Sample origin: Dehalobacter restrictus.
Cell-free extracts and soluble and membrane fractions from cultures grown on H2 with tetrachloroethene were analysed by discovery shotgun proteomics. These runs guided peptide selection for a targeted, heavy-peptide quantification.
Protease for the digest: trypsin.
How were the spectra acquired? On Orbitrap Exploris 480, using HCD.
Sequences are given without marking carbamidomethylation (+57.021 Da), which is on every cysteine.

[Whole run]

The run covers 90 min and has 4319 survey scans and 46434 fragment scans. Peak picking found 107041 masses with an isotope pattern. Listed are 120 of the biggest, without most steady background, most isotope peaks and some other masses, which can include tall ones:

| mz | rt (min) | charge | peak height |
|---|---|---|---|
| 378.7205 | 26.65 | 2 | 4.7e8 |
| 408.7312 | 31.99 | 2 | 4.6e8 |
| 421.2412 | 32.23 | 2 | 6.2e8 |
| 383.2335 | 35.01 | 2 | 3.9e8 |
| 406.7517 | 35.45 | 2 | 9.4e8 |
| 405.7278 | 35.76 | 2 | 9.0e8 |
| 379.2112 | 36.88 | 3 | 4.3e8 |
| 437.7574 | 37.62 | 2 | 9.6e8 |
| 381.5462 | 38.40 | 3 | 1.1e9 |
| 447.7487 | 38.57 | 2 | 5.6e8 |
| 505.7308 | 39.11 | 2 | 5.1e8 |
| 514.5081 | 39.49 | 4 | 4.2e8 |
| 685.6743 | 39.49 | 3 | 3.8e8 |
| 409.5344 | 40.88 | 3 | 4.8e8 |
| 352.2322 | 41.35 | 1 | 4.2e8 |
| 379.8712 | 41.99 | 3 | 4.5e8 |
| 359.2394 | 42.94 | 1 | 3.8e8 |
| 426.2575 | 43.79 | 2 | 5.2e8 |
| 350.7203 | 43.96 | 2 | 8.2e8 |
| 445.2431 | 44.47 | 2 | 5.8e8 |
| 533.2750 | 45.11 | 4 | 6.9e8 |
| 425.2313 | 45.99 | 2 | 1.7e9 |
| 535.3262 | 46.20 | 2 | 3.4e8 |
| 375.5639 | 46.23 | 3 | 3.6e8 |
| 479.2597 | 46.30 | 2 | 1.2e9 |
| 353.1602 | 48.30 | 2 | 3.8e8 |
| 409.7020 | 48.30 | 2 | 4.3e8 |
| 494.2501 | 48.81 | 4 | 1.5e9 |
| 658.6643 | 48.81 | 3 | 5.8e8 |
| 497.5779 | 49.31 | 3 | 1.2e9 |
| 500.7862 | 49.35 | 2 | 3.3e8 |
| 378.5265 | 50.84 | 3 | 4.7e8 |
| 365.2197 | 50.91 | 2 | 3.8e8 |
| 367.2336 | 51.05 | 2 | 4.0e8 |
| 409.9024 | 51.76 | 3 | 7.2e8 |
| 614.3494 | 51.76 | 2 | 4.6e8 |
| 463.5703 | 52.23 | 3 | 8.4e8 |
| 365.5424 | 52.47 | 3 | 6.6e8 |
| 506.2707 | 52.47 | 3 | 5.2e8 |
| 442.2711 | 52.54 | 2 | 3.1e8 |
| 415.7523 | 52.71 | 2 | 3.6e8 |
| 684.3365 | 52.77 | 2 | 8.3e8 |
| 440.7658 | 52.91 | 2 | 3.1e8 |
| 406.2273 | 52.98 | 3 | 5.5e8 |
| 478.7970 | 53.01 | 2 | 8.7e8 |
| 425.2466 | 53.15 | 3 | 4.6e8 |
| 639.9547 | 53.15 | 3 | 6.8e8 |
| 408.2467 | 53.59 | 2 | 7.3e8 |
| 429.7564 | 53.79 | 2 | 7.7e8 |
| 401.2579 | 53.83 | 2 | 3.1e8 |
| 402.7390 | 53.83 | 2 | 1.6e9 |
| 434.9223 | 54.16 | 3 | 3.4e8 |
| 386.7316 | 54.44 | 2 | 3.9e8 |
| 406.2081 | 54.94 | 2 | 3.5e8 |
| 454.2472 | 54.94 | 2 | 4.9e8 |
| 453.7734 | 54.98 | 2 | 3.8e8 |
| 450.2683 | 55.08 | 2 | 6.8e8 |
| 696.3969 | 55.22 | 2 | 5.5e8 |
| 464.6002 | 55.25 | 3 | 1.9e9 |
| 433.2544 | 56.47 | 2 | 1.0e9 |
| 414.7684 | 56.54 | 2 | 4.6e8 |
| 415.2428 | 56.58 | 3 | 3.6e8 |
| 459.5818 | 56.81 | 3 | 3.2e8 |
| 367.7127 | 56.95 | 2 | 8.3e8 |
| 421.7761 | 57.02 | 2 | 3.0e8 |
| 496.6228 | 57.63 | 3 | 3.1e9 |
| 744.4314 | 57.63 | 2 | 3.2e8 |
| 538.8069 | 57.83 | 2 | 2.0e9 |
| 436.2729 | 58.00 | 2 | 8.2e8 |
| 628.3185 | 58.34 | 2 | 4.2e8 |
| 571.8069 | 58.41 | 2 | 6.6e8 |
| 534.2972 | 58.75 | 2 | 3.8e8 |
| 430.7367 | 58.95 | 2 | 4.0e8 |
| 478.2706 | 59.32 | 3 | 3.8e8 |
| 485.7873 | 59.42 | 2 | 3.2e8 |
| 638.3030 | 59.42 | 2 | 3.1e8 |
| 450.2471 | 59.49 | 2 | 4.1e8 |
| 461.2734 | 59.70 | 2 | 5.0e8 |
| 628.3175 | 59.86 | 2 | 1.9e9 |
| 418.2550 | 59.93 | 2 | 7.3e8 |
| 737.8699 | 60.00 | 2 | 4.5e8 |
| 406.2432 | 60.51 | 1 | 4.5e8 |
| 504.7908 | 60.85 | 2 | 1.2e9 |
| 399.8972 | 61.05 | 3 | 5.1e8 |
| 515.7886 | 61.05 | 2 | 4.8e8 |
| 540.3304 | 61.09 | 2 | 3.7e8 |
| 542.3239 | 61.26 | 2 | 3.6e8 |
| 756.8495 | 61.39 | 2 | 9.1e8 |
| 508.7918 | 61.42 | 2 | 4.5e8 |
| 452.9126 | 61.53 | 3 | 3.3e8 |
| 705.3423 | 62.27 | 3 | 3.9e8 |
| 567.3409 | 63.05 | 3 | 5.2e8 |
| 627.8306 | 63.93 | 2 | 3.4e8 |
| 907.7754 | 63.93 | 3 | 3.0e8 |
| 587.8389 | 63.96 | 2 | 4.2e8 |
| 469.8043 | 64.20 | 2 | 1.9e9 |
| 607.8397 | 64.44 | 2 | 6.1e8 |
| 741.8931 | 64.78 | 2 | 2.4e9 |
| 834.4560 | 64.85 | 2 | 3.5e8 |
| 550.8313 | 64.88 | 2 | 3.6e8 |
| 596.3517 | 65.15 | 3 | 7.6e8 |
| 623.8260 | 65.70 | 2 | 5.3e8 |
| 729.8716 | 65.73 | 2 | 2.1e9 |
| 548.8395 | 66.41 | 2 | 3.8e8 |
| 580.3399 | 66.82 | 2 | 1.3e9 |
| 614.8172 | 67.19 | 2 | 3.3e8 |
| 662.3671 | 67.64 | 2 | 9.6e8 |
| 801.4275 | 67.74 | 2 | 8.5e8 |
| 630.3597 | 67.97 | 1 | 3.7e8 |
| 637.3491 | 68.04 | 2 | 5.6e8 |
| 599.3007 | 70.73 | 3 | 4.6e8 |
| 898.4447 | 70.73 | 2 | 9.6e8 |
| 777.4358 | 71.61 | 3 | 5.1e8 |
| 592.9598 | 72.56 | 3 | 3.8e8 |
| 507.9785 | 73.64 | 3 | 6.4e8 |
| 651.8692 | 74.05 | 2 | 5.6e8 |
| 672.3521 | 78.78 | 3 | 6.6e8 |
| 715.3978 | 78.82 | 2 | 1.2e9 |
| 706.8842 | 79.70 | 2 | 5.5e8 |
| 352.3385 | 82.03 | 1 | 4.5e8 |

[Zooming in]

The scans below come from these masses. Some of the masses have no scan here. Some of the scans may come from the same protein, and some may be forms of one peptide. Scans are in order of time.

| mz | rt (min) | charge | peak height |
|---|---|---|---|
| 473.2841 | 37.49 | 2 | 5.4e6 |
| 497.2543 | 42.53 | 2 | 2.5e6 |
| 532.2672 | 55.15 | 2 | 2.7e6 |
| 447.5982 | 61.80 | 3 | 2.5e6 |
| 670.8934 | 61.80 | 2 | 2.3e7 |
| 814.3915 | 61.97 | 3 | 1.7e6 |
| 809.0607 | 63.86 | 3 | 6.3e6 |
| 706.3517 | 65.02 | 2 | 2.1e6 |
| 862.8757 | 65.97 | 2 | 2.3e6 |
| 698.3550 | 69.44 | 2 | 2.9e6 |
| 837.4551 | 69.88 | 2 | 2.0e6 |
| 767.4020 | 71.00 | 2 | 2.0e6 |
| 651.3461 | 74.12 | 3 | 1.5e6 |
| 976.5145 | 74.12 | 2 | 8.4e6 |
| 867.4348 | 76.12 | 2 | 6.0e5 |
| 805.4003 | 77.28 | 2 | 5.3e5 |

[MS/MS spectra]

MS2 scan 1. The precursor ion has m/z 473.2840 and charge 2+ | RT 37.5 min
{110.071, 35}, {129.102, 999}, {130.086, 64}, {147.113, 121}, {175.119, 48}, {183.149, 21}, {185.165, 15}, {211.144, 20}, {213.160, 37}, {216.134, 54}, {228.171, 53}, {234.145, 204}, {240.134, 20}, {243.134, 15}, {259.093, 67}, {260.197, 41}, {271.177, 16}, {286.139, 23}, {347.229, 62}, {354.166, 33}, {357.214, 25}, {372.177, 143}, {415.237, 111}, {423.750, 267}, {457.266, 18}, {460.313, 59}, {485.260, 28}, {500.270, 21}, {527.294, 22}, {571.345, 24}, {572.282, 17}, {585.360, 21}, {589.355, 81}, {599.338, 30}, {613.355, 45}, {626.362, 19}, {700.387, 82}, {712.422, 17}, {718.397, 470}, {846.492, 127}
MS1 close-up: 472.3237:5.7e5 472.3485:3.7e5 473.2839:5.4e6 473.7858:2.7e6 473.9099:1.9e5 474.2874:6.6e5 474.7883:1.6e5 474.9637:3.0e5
Assigned peaks: y1+ +K (147.11), y2+ +S (234.15), y3+ +I (347.23), y4+ +L (460.31), y5+ +E (589.36), y6+ +E (718.40), y7+ +K (846.49), y7++ (423.75), b2+ +VK (228.17), b3+ +E (357.21), b5+ +EL (599.34), b6+ +I (712.42), y1-H2O+ (129.10), y1-NH3+ (130.09), y2-H2O+ (216.13), y5-H2O+ (571.35), y6-H2O+ (700.39), y7-NH3++ (415.24), b2-NH3+ (211.14), internal EL (243.13), internal EE (259.09), internal EEL-H2O (354.17), internal EEL (372.18), internal EELI (485.26), internal KEEL (500.27)
Assignment: VKEELISK - 99%
Protein: Precorrin-2 C(20)-methyltransferase (cobI, A0A857DKG3)

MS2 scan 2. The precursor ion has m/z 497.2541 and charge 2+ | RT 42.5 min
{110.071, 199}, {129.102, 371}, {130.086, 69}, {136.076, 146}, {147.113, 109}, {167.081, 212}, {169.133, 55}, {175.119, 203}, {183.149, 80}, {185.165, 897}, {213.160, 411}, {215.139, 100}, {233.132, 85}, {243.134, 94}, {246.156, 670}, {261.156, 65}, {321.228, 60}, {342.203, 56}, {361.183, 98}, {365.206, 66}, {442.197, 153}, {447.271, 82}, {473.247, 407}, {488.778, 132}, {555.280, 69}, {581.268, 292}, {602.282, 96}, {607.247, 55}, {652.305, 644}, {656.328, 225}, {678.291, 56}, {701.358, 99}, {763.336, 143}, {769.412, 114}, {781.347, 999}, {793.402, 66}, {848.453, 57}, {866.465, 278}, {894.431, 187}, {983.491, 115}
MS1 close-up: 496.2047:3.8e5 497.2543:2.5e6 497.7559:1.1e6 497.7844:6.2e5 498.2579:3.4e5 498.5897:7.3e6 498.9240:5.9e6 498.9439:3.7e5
Assigned peaks: y1+ +R (175.12), y2+ +A (246.16), y3+ +D (361.18), y5+ +GY (581.27), y6+ +A (652.31), y7+ +E (781.35), y8+ +L (894.43), b2+ +VL (213.16), b3+ +E (342.20), y7-H2O+ (763.34), a2+ (185.17), internal LE-CO (215.14), internal LE (243.13), Y immonium (136.08)
Assignment: VLEAGYDAR - 99%
Protein: Precorrin-2 C(20)-methyltransferase (cobI, A0A857DKG3)

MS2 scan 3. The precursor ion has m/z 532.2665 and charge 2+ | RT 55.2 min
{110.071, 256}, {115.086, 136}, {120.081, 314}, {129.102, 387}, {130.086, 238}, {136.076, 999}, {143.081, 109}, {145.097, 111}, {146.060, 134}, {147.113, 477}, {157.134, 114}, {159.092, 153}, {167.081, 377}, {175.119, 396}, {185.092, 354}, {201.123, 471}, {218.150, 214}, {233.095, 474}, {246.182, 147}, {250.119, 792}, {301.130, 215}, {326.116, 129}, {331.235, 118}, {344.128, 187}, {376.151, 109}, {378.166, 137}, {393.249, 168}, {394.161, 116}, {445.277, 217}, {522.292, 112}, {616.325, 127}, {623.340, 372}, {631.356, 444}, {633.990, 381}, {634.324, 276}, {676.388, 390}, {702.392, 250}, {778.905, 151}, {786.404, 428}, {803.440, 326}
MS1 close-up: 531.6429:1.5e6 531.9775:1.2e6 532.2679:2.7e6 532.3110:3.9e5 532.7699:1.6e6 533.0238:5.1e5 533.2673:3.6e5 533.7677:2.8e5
Assigned peaks: y1+ +K (147.11), y2+ +A (218.15), y3+ +I (331.24), y4+ +N (445.28), y5+ +W (631.36), y6+ +A (702.39), y7+ +T (803.44), y1-H2O+ (129.10), y1-NH3+ (130.09), y2-NH3+ (201.12), b3-H2O+ (344.13), a2+ (233.10), W immonium (159.09)
Assignment: EMTAWNIAK - 99%
Protein: Precorrin-2 C(20)-methyltransferase (cobI, A0A857DKG3)

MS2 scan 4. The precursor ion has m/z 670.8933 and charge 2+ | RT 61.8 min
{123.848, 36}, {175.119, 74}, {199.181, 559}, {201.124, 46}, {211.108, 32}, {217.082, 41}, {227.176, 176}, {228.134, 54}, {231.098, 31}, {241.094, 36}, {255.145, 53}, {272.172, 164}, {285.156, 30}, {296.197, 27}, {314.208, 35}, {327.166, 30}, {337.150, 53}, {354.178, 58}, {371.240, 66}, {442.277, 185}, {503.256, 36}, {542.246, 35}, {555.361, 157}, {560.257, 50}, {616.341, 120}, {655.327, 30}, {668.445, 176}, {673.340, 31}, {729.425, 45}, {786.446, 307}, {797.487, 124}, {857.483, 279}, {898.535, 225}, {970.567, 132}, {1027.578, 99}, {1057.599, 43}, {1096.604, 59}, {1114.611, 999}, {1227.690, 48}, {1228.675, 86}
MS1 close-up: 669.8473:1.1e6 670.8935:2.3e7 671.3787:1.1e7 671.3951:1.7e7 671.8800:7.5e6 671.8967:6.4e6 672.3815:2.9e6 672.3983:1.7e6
Assigned peaks: y1+ +R (175.12), y2+ +P (272.17), y3+ +V (371.24), y4+ +A (442.28), y5+ +I (555.36), y6+ +L (668.45), y7+ +E (797.49), y8+ +T (898.54), y9+ +E (1027.58), y10+ +S (1114.61), y11+ +I (1227.69), b2+ +II (227.18), b3+ +S (314.21), b6+ +ETE (673.34), y2-NH3+ (255.15), y10-H2O+ (1096.60), b3-H2O+ (296.20), b6-H2O+ (655.33), a2+ (199.18), internal IS (201.12), internal SE (217.08), internal ET (231.10)
Assignment: IISETELIAVPR - 99%
Protein: Precorrin-2 C(20)-methyltransferase (cobI, A0A857DKG3)
Probable second peptide in the scan: INGSLAGILQAER, charge 2, m/z 671.38; its peaks: b2+ (228.13), b3+ (285.16), y4+ (503.26), y5+ (616.34), y6+ (729.43), y7+ (786.45), y8+ (857.48), y9+ (970.57), y10+ (1057.60)

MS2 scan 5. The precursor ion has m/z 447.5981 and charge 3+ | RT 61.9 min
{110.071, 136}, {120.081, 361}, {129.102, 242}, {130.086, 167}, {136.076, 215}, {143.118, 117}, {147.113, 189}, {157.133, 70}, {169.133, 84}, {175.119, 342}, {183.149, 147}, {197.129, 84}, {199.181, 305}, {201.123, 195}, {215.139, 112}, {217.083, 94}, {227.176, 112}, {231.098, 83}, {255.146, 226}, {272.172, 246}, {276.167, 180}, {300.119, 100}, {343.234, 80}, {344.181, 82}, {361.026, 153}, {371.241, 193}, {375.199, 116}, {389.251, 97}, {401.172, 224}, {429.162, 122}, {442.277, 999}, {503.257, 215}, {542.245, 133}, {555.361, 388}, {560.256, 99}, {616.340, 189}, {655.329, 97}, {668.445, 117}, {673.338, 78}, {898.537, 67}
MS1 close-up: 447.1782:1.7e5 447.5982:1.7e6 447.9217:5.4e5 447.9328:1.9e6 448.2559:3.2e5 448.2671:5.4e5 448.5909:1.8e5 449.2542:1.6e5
Same neutral mass as scan 4, at another charge and at about the same time. The peaks in common include scan 4's b6+, y1+, y2+, y3+, y4+, y5+, y6+ and y8+.
Assigned peaks: y1+ +R (175.12), y2+ +P (272.17), y3+ +V (371.24), y4+ +A (442.28), y5+ +I (555.36), y6+ +L (668.45), y8+ +TE (898.54), b2+ +II (227.18), b6+ (673.34), y2-NH3+ (255.15), b6-H2O+ (655.33), a2+ (199.18), internal VP-CO (169.13), internal VP (197.13), internal IS (201.12), internal SE (217.08), internal ET (231.10), internal TEL (344.18)
Assignment: IISETELIAVPR - 99%
Protein: Precorrin-2 C(20)-methyltransferase (cobI, A0A857DKG3)

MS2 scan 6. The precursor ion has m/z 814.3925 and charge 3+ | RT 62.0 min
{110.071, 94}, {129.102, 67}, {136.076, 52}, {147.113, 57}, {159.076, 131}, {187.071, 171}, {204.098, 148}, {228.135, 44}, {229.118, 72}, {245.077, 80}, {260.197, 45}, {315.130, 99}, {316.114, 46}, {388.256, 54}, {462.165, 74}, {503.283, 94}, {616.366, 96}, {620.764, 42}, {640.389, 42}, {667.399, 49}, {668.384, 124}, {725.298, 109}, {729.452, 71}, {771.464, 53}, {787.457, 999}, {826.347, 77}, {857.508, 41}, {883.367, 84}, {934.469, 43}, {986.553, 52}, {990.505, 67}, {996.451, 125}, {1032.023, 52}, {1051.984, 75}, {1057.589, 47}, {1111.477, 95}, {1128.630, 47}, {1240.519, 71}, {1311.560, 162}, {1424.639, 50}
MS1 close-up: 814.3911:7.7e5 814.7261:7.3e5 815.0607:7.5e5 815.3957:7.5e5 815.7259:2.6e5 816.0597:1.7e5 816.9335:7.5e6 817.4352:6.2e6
Assigned peaks: y1+ +K (147.11), y2+ +L (260.20), y3+ +Q (388.26), y4+ +D (503.28), y5+ +I (616.37), y6+ +I (729.45), y7+ +Q (857.51), y8+ +E (986.55), y9+ +A (1057.59), y10+ +A (1128.63), y17++ (990.51), b2+ +DA (187.07), b3+ +Q (315.13), b4+ +M(+15.99) (462.17), y1-H2O+ (129.10), a2+ (159.08), H immonium (110.07)
Assignment: DAQM(+15.99)LEQSHQEAAEQIIDQLK - 99%
Protein: Precorrin-2 C(20)-methyltransferase (cobI, A0A857DKG3)

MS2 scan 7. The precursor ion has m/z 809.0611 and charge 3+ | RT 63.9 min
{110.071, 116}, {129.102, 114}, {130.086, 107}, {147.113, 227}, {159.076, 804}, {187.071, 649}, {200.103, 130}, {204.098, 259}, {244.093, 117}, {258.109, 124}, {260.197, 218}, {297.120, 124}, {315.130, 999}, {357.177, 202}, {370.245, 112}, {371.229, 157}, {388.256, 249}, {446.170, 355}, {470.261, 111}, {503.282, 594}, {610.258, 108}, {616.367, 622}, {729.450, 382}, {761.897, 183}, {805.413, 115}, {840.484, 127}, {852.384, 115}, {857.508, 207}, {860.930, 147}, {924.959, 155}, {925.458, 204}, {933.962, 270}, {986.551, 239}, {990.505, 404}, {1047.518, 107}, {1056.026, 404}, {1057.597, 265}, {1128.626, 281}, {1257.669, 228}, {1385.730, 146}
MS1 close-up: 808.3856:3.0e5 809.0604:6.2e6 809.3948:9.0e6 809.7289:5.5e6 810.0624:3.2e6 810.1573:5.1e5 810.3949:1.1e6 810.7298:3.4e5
Compared with scan 6, the neutral mass is about 15.99 Da lighter. Recurring here: that scan's y4+, y5+, y6+, y7+, y8+, y9+, y10+ and y17++. Moved by the same mass: scan 6's b4+ to 446.17.
Assigned peaks: y1+ +K (147.11), y2+ +L (260.20), y3+ +Q (388.26), y4+ +D (503.28), y5+ +I (616.37), y6+ +I (729.45), y7+ +Q (857.51), y8+ +E (986.55), y9+ +A (1057.60), y10+ +A (1128.63), y11+ +E (1257.67), y12+ +Q (1385.73), y13++ +H (761.90), y14++ +S (805.41), y16++ +EQ (933.96), y17++ +L (990.51), y18++ +M (1056.03), b2+ +DA (187.07), b3+ +Q (315.13), b4+ +M (446.17), y1-H2O+ (129.10), y1-NH3+ (130.09), y3-H2O+ (370.25), y3-NH3+ (371.23), y7-NH3+ (840.48), y15-NH3++ (860.93), y16-H2O++ (924.96), y16-NH3++ (925.46), y18-NH3++ (1047.52), b3-H2O+ (297.12), a2+ (159.08), internal AQ (200.10), internal DQ (244.09), internal EQ (258.11), internal IDQ (357.18), internal QIID (470.26), H immonium (110.07)
Assignment: DAQMLEQSHQEAAEQIIDQLK - 99%
Protein: Precorrin-2 C(20)-methyltransferase (cobI, A0A857DKG3)

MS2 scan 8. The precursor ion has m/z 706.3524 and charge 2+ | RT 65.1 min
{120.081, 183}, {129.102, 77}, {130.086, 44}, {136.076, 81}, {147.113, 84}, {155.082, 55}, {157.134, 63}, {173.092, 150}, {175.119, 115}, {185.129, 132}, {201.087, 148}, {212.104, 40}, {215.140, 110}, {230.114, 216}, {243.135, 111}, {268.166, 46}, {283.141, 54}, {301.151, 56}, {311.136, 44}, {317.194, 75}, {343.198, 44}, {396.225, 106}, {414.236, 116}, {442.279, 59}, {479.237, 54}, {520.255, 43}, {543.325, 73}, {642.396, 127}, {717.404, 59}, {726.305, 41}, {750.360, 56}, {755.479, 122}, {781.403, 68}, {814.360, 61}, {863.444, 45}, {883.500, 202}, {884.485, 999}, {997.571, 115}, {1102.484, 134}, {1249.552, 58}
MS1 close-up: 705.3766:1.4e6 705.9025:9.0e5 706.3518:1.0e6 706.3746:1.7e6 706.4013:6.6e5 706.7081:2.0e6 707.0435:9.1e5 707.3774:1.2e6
Assigned peaks: y1+ +R (175.12), y4+ +PM(+15.99)T (520.26), y6+ +YM (814.36), b2+ +EI (243.14), y6-CH4SO+ (750.36), y7-CH4SO+ (863.44), a2+ (215.14), Y immonium (136.08)
Assignment: EILELYMPM(+15.99)TR - 85%
Protein: Precorrin-2 C(20)-methyltransferase (cobI, A0A857DKG3)

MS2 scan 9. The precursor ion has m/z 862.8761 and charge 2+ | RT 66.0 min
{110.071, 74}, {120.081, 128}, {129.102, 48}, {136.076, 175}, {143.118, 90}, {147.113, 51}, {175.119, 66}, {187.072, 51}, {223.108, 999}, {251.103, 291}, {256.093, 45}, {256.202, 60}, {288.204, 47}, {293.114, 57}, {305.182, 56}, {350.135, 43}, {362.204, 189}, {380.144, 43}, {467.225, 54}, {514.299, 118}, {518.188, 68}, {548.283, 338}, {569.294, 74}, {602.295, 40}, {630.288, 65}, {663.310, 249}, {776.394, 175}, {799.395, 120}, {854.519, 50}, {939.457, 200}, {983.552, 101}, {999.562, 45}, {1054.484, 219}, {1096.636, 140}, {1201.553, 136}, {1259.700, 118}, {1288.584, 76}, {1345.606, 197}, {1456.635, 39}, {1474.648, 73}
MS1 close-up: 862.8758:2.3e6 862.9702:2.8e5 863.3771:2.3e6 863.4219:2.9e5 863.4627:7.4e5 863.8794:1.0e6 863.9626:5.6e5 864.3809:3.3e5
Assigned peaks: y1+ +K (147.11), y3+ +GT (305.18), y4+ +G (362.20), y5+ +W (548.28), y6+ +D (663.31), y7+ +L (776.39), y8+ +Y (939.46), y9+ +D (1054.48), y10+ +F (1201.55), y11+ +S (1288.58), y12+ +G (1345.61), y13+ +E (1474.65), b2+ +SY (251.10), b3+ +E (380.14), y1-H2O+ (129.10), y13-H2O+ (1456.64), a2+ (223.11), internal EG (187.07), internal YE (293.11), internal YEG (350.14), F immonium (120.08), Y immonium (136.08)
Assignment: SYEGSFDYLDWGGTK - 99%
Protein: Precorrin-2 C(20)-methyltransferase (cobI, A0A857DKG3)

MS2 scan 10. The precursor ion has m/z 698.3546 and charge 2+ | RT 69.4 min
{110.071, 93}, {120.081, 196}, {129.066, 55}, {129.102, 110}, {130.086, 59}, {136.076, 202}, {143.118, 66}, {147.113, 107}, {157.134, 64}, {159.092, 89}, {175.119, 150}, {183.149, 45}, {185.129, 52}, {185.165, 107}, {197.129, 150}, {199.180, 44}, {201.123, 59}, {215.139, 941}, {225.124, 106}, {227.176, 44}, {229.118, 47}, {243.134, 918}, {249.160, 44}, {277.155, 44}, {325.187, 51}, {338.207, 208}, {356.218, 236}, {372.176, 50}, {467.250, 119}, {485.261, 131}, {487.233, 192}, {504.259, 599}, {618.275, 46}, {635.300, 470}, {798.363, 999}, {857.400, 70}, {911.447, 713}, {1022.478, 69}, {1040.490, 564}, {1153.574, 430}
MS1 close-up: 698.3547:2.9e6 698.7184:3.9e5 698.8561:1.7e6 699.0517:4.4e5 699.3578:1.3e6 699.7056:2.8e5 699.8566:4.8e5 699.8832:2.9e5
Relative to scan 8, this peptide measures about 16.00 Da lighter. Recurring here: scan 8's b2+ and y1+. Shifted by that mass: that scan's y4+ to 504.26, y6+ to 798.36.
Assigned peaks: y1+ +R (175.12), y4+ +PMT (504.26), y5+ +M (635.30), y6+ +Y (798.36), y7+ +L (911.45), y8+ +E (1040.49), y9+ +L (1153.57), b2+ +EI (243.13), b3+ +L (356.22), b4+ +E (485.26), y4-NH3+ (487.23), y5-NH3+ (618.28), y8-H2O+ (1022.48), b2-H2O+ (225.12), b3-H2O+ (338.21), b4-H2O+ (467.25), a2+ (215.14), internal IL-CO (199.18), internal IL (227.18), internal LY-CO (249.16), internal LY (277.16), Y immonium (136.08)
Assignment: EILELYMPMTR - 99%
Protein: Precorrin-2 C(20)-methyltransferase (cobI, A0A857DKG3)

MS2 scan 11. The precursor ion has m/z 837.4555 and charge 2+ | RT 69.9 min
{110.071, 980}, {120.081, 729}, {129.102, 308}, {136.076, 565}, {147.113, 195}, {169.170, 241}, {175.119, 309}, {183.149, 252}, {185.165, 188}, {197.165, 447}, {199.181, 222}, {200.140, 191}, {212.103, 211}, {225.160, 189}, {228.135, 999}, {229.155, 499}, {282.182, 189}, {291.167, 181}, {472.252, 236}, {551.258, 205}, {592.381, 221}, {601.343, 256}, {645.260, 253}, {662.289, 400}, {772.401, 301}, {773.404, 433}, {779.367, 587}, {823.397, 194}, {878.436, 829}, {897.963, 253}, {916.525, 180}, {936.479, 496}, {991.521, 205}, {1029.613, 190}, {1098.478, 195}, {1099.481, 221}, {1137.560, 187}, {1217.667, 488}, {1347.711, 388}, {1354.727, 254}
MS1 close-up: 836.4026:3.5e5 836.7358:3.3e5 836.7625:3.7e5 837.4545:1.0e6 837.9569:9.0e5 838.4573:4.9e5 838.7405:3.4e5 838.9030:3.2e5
Assigned peaks: y5+ (592.38), y10+ (1137.56), y12+ +PL (1347.71), b2+ +LN (228.14), y14-NH3++ (772.40), b9-H2O+ (936.48), a2+ (200.14), H immonium (110.07)
Assignment: LNVPLCEGAQPLHII - 60%
Protein: Precorrin-2 C(20)-methyltransferase (cobI, A0A857DKG3), if the peptide is right

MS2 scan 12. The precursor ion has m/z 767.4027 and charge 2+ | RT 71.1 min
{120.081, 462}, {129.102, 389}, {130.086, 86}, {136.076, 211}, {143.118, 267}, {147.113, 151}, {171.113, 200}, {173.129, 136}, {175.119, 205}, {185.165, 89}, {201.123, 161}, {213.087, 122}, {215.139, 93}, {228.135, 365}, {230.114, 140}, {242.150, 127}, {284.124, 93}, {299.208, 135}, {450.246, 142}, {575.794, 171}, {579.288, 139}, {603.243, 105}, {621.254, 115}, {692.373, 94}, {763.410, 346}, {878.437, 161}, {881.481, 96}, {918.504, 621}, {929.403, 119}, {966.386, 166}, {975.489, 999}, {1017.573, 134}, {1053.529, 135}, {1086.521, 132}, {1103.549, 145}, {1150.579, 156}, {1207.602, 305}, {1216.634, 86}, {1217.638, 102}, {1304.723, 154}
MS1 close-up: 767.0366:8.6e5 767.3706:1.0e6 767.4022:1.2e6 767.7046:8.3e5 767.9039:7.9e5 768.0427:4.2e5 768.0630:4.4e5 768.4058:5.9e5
Assigned peaks: y1+ +K (147.11), y7+ (881.48), y9+ +GD (1053.53), y10+ +P (1150.58), y10++ (575.79), y11+ +G (1207.60), b2+ +GI (171.11), b3+ +G (228.14), y1-H2O+ (129.10), y1-NH3+ (130.09), a2+ (143.12), F immonium (120.08)
Assignment: GIGVGPGDFELMTLK - 99%
Protein: Precorrin-2 C(20)-methyltransferase (cobI, A0A857DKG3)

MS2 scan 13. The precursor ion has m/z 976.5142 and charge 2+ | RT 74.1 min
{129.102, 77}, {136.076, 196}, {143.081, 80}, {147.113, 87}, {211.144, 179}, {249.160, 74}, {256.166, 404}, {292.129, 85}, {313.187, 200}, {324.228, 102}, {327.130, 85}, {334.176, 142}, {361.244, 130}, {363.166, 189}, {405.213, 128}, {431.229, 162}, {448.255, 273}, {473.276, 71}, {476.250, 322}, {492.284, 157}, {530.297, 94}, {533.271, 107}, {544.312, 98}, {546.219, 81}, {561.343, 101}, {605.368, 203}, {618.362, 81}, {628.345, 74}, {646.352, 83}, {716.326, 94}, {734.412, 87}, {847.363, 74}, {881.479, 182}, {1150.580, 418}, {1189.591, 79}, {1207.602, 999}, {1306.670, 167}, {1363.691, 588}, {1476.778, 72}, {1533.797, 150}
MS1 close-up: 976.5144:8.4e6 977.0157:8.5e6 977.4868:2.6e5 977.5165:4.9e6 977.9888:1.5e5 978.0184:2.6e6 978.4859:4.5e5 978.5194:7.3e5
Relative to scan 12, this peptide measures about 418.22 Da heavier. Recurring here: that scan's y1+, y7+, y10+ and y11+. Moved by the same mass: scan 12's b3+ to 646.35 (b7+ here).
Assigned peaks: y1+ +K (147.11), y3+ +TL (361.24), y4+ +M (492.28), y5+ +L (605.37), y6+ +E (734.41), y7+ +F (881.48), y10+ +PGD (1150.58), y11+ +G (1207.60), y12+ +V (1306.67), y13+ +G (1363.69), y14+ +I (1476.78), y15+ +G (1533.80), b2+ +AA (143.08), b3+ +L (256.17), b5+ +YG (476.25), b7+ +IG (646.35), y1-H2O+ (129.10), y11-H2O+ (1189.59), b7-H2O+ (628.35), a5+ (448.26), a7+ (618.36), internal GPGD (327.13), internal LYG (334.18), internal ALYG (405.21), internal PGDFE (546.22), Y immonium (136.08)
Assignment: AALYGIGVGPGDFELMTLK - 99%
Protein: Precorrin-2 C(20)-methyltransferase (cobI, A0A857DKG3)

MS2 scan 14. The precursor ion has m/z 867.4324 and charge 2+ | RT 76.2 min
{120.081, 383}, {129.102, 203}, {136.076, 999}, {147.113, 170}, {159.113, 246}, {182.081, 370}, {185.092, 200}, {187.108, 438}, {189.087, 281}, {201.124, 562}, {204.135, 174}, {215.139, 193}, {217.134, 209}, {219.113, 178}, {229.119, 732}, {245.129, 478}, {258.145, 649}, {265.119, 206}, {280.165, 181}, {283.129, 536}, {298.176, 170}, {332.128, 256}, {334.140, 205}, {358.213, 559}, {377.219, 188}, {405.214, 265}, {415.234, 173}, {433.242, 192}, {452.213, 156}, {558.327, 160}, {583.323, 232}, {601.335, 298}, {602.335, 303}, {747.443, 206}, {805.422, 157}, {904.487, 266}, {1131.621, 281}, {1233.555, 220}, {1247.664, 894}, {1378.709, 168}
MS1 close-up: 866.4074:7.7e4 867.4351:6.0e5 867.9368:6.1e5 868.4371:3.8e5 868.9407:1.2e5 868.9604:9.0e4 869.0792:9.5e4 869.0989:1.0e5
Assigned peaks: y1+ +Y (182.08), y2+ +T (283.13), b2+ +SV (187.11), b3+ +A (258.15), b4+ +F (405.21), b9+ (904.49), y2-H2O+ (265.12), b6-H2O+ (601.34), a2+ (159.11), a4+ (377.22), internal PSI-H2O (280.17), internal PSI (298.18), internal AFLT (433.24), F immonium (120.08), Y immonium (136.08)
Assignment: SVAFLTLGDPSIYSTY - 55% or SVAFLTLGDPSLYSTY - 15%
Protein: Precorrin-2 C(20)-methyltransferase (cobI, A0A857DKG3), if the peptide is right

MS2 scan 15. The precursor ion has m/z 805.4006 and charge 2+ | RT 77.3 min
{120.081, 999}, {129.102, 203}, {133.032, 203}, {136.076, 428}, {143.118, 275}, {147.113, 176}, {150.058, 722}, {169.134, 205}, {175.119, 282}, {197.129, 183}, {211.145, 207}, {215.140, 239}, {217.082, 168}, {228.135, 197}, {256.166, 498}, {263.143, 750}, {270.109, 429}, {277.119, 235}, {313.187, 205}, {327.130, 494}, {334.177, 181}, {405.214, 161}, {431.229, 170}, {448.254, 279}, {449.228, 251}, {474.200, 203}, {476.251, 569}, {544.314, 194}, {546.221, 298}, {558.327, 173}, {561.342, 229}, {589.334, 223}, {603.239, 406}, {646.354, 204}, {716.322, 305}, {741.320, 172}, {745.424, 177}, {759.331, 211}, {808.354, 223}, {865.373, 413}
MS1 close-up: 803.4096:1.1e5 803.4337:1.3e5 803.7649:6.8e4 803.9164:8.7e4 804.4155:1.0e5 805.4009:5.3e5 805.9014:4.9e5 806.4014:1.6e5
Compared with scan 13, the neutral mass is about 342.23 Da lighter. The peaks in common include that scan's b3+, b5+ and b7+. Moved by the same mass: that scan's y4+ to 150.06 (y1+ here), y5+ to 263.14 (y2+ here), y10+ to 808.35 (y7+ here), y11+ to 865.37 (y8+ here).
Assigned peaks: y1+ +M (150.06), y2+ +L (263.14), y7+ (808.35), y8+ +G (865.37), b3+ +AAL (256.17), b5+ +YG (476.25), b6+ +I (589.33), b7+ +G (646.35), b8+ +V (745.42), a5+ (448.25), a6+ (561.34), internal GIG (228.14), internal PGD (270.11), internal FE (277.12), internal GPGD (327.13), internal LYG (334.18), internal ALYG (405.21), internal PGDFE (546.22), F immonium (120.08), Y immonium (136.08)
Assignment: AALYGIGVGPGDFELM - 99%
Protein: Precorrin-2 C(20)-methyltransferase (cobI, A0A857DKG3)

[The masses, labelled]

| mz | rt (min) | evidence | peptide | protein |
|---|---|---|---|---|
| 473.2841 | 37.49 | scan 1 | VKEELISK | cobI |
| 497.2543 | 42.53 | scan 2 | VLEAGYDAR | cobI |
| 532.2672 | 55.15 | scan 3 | EMTAWNIAK | cobI |
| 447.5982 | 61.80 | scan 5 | IISETELIAVPR | cobI |
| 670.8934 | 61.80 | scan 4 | IISETELIAVPR | cobI |
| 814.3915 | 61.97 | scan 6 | DAQM(+15.99)LEQSHQEAAEQIIDQLK | cobI |
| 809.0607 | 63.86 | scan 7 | DAQMLEQSHQEAAEQIIDQLK | cobI |
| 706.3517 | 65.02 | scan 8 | EILELYMPM(+15.99)TR | cobI |
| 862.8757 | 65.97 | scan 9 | SYEGSFDYLDWGGTK | cobI |
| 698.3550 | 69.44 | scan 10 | EILELYMPMTR | cobI |
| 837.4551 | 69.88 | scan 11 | LNVPLCEGAQPLHII (uncertain) | cobI, if the peptide is right |
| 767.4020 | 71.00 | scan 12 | GIGVGPGDFELMTLK | cobI |
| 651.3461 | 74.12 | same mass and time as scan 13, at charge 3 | AALYGIGVGPGDFELMTLK | cobI |
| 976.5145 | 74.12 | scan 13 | AALYGIGVGPGDFELMTLK | cobI |
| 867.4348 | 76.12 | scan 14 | SVAFLTLGDPSIYSTY (uncertain) | cobI, if the peptide is right |
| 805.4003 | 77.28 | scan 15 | AALYGIGVGPGDFELM | cobI |

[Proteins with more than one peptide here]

- Scans 1, 2, 3, 4, 5, 6, 7, 8, 9, 10, 12, 13 and 15: 10 peptides of Precorrin-2 C(20)-methyltransferase (cobI, A0A857DKG3). These scans cover residues 3-21, 25-36, 41-49, 58-89, 115-123, 155-169 and 181-188 of its 233 residues. Scans 11 and 14 may belong here too.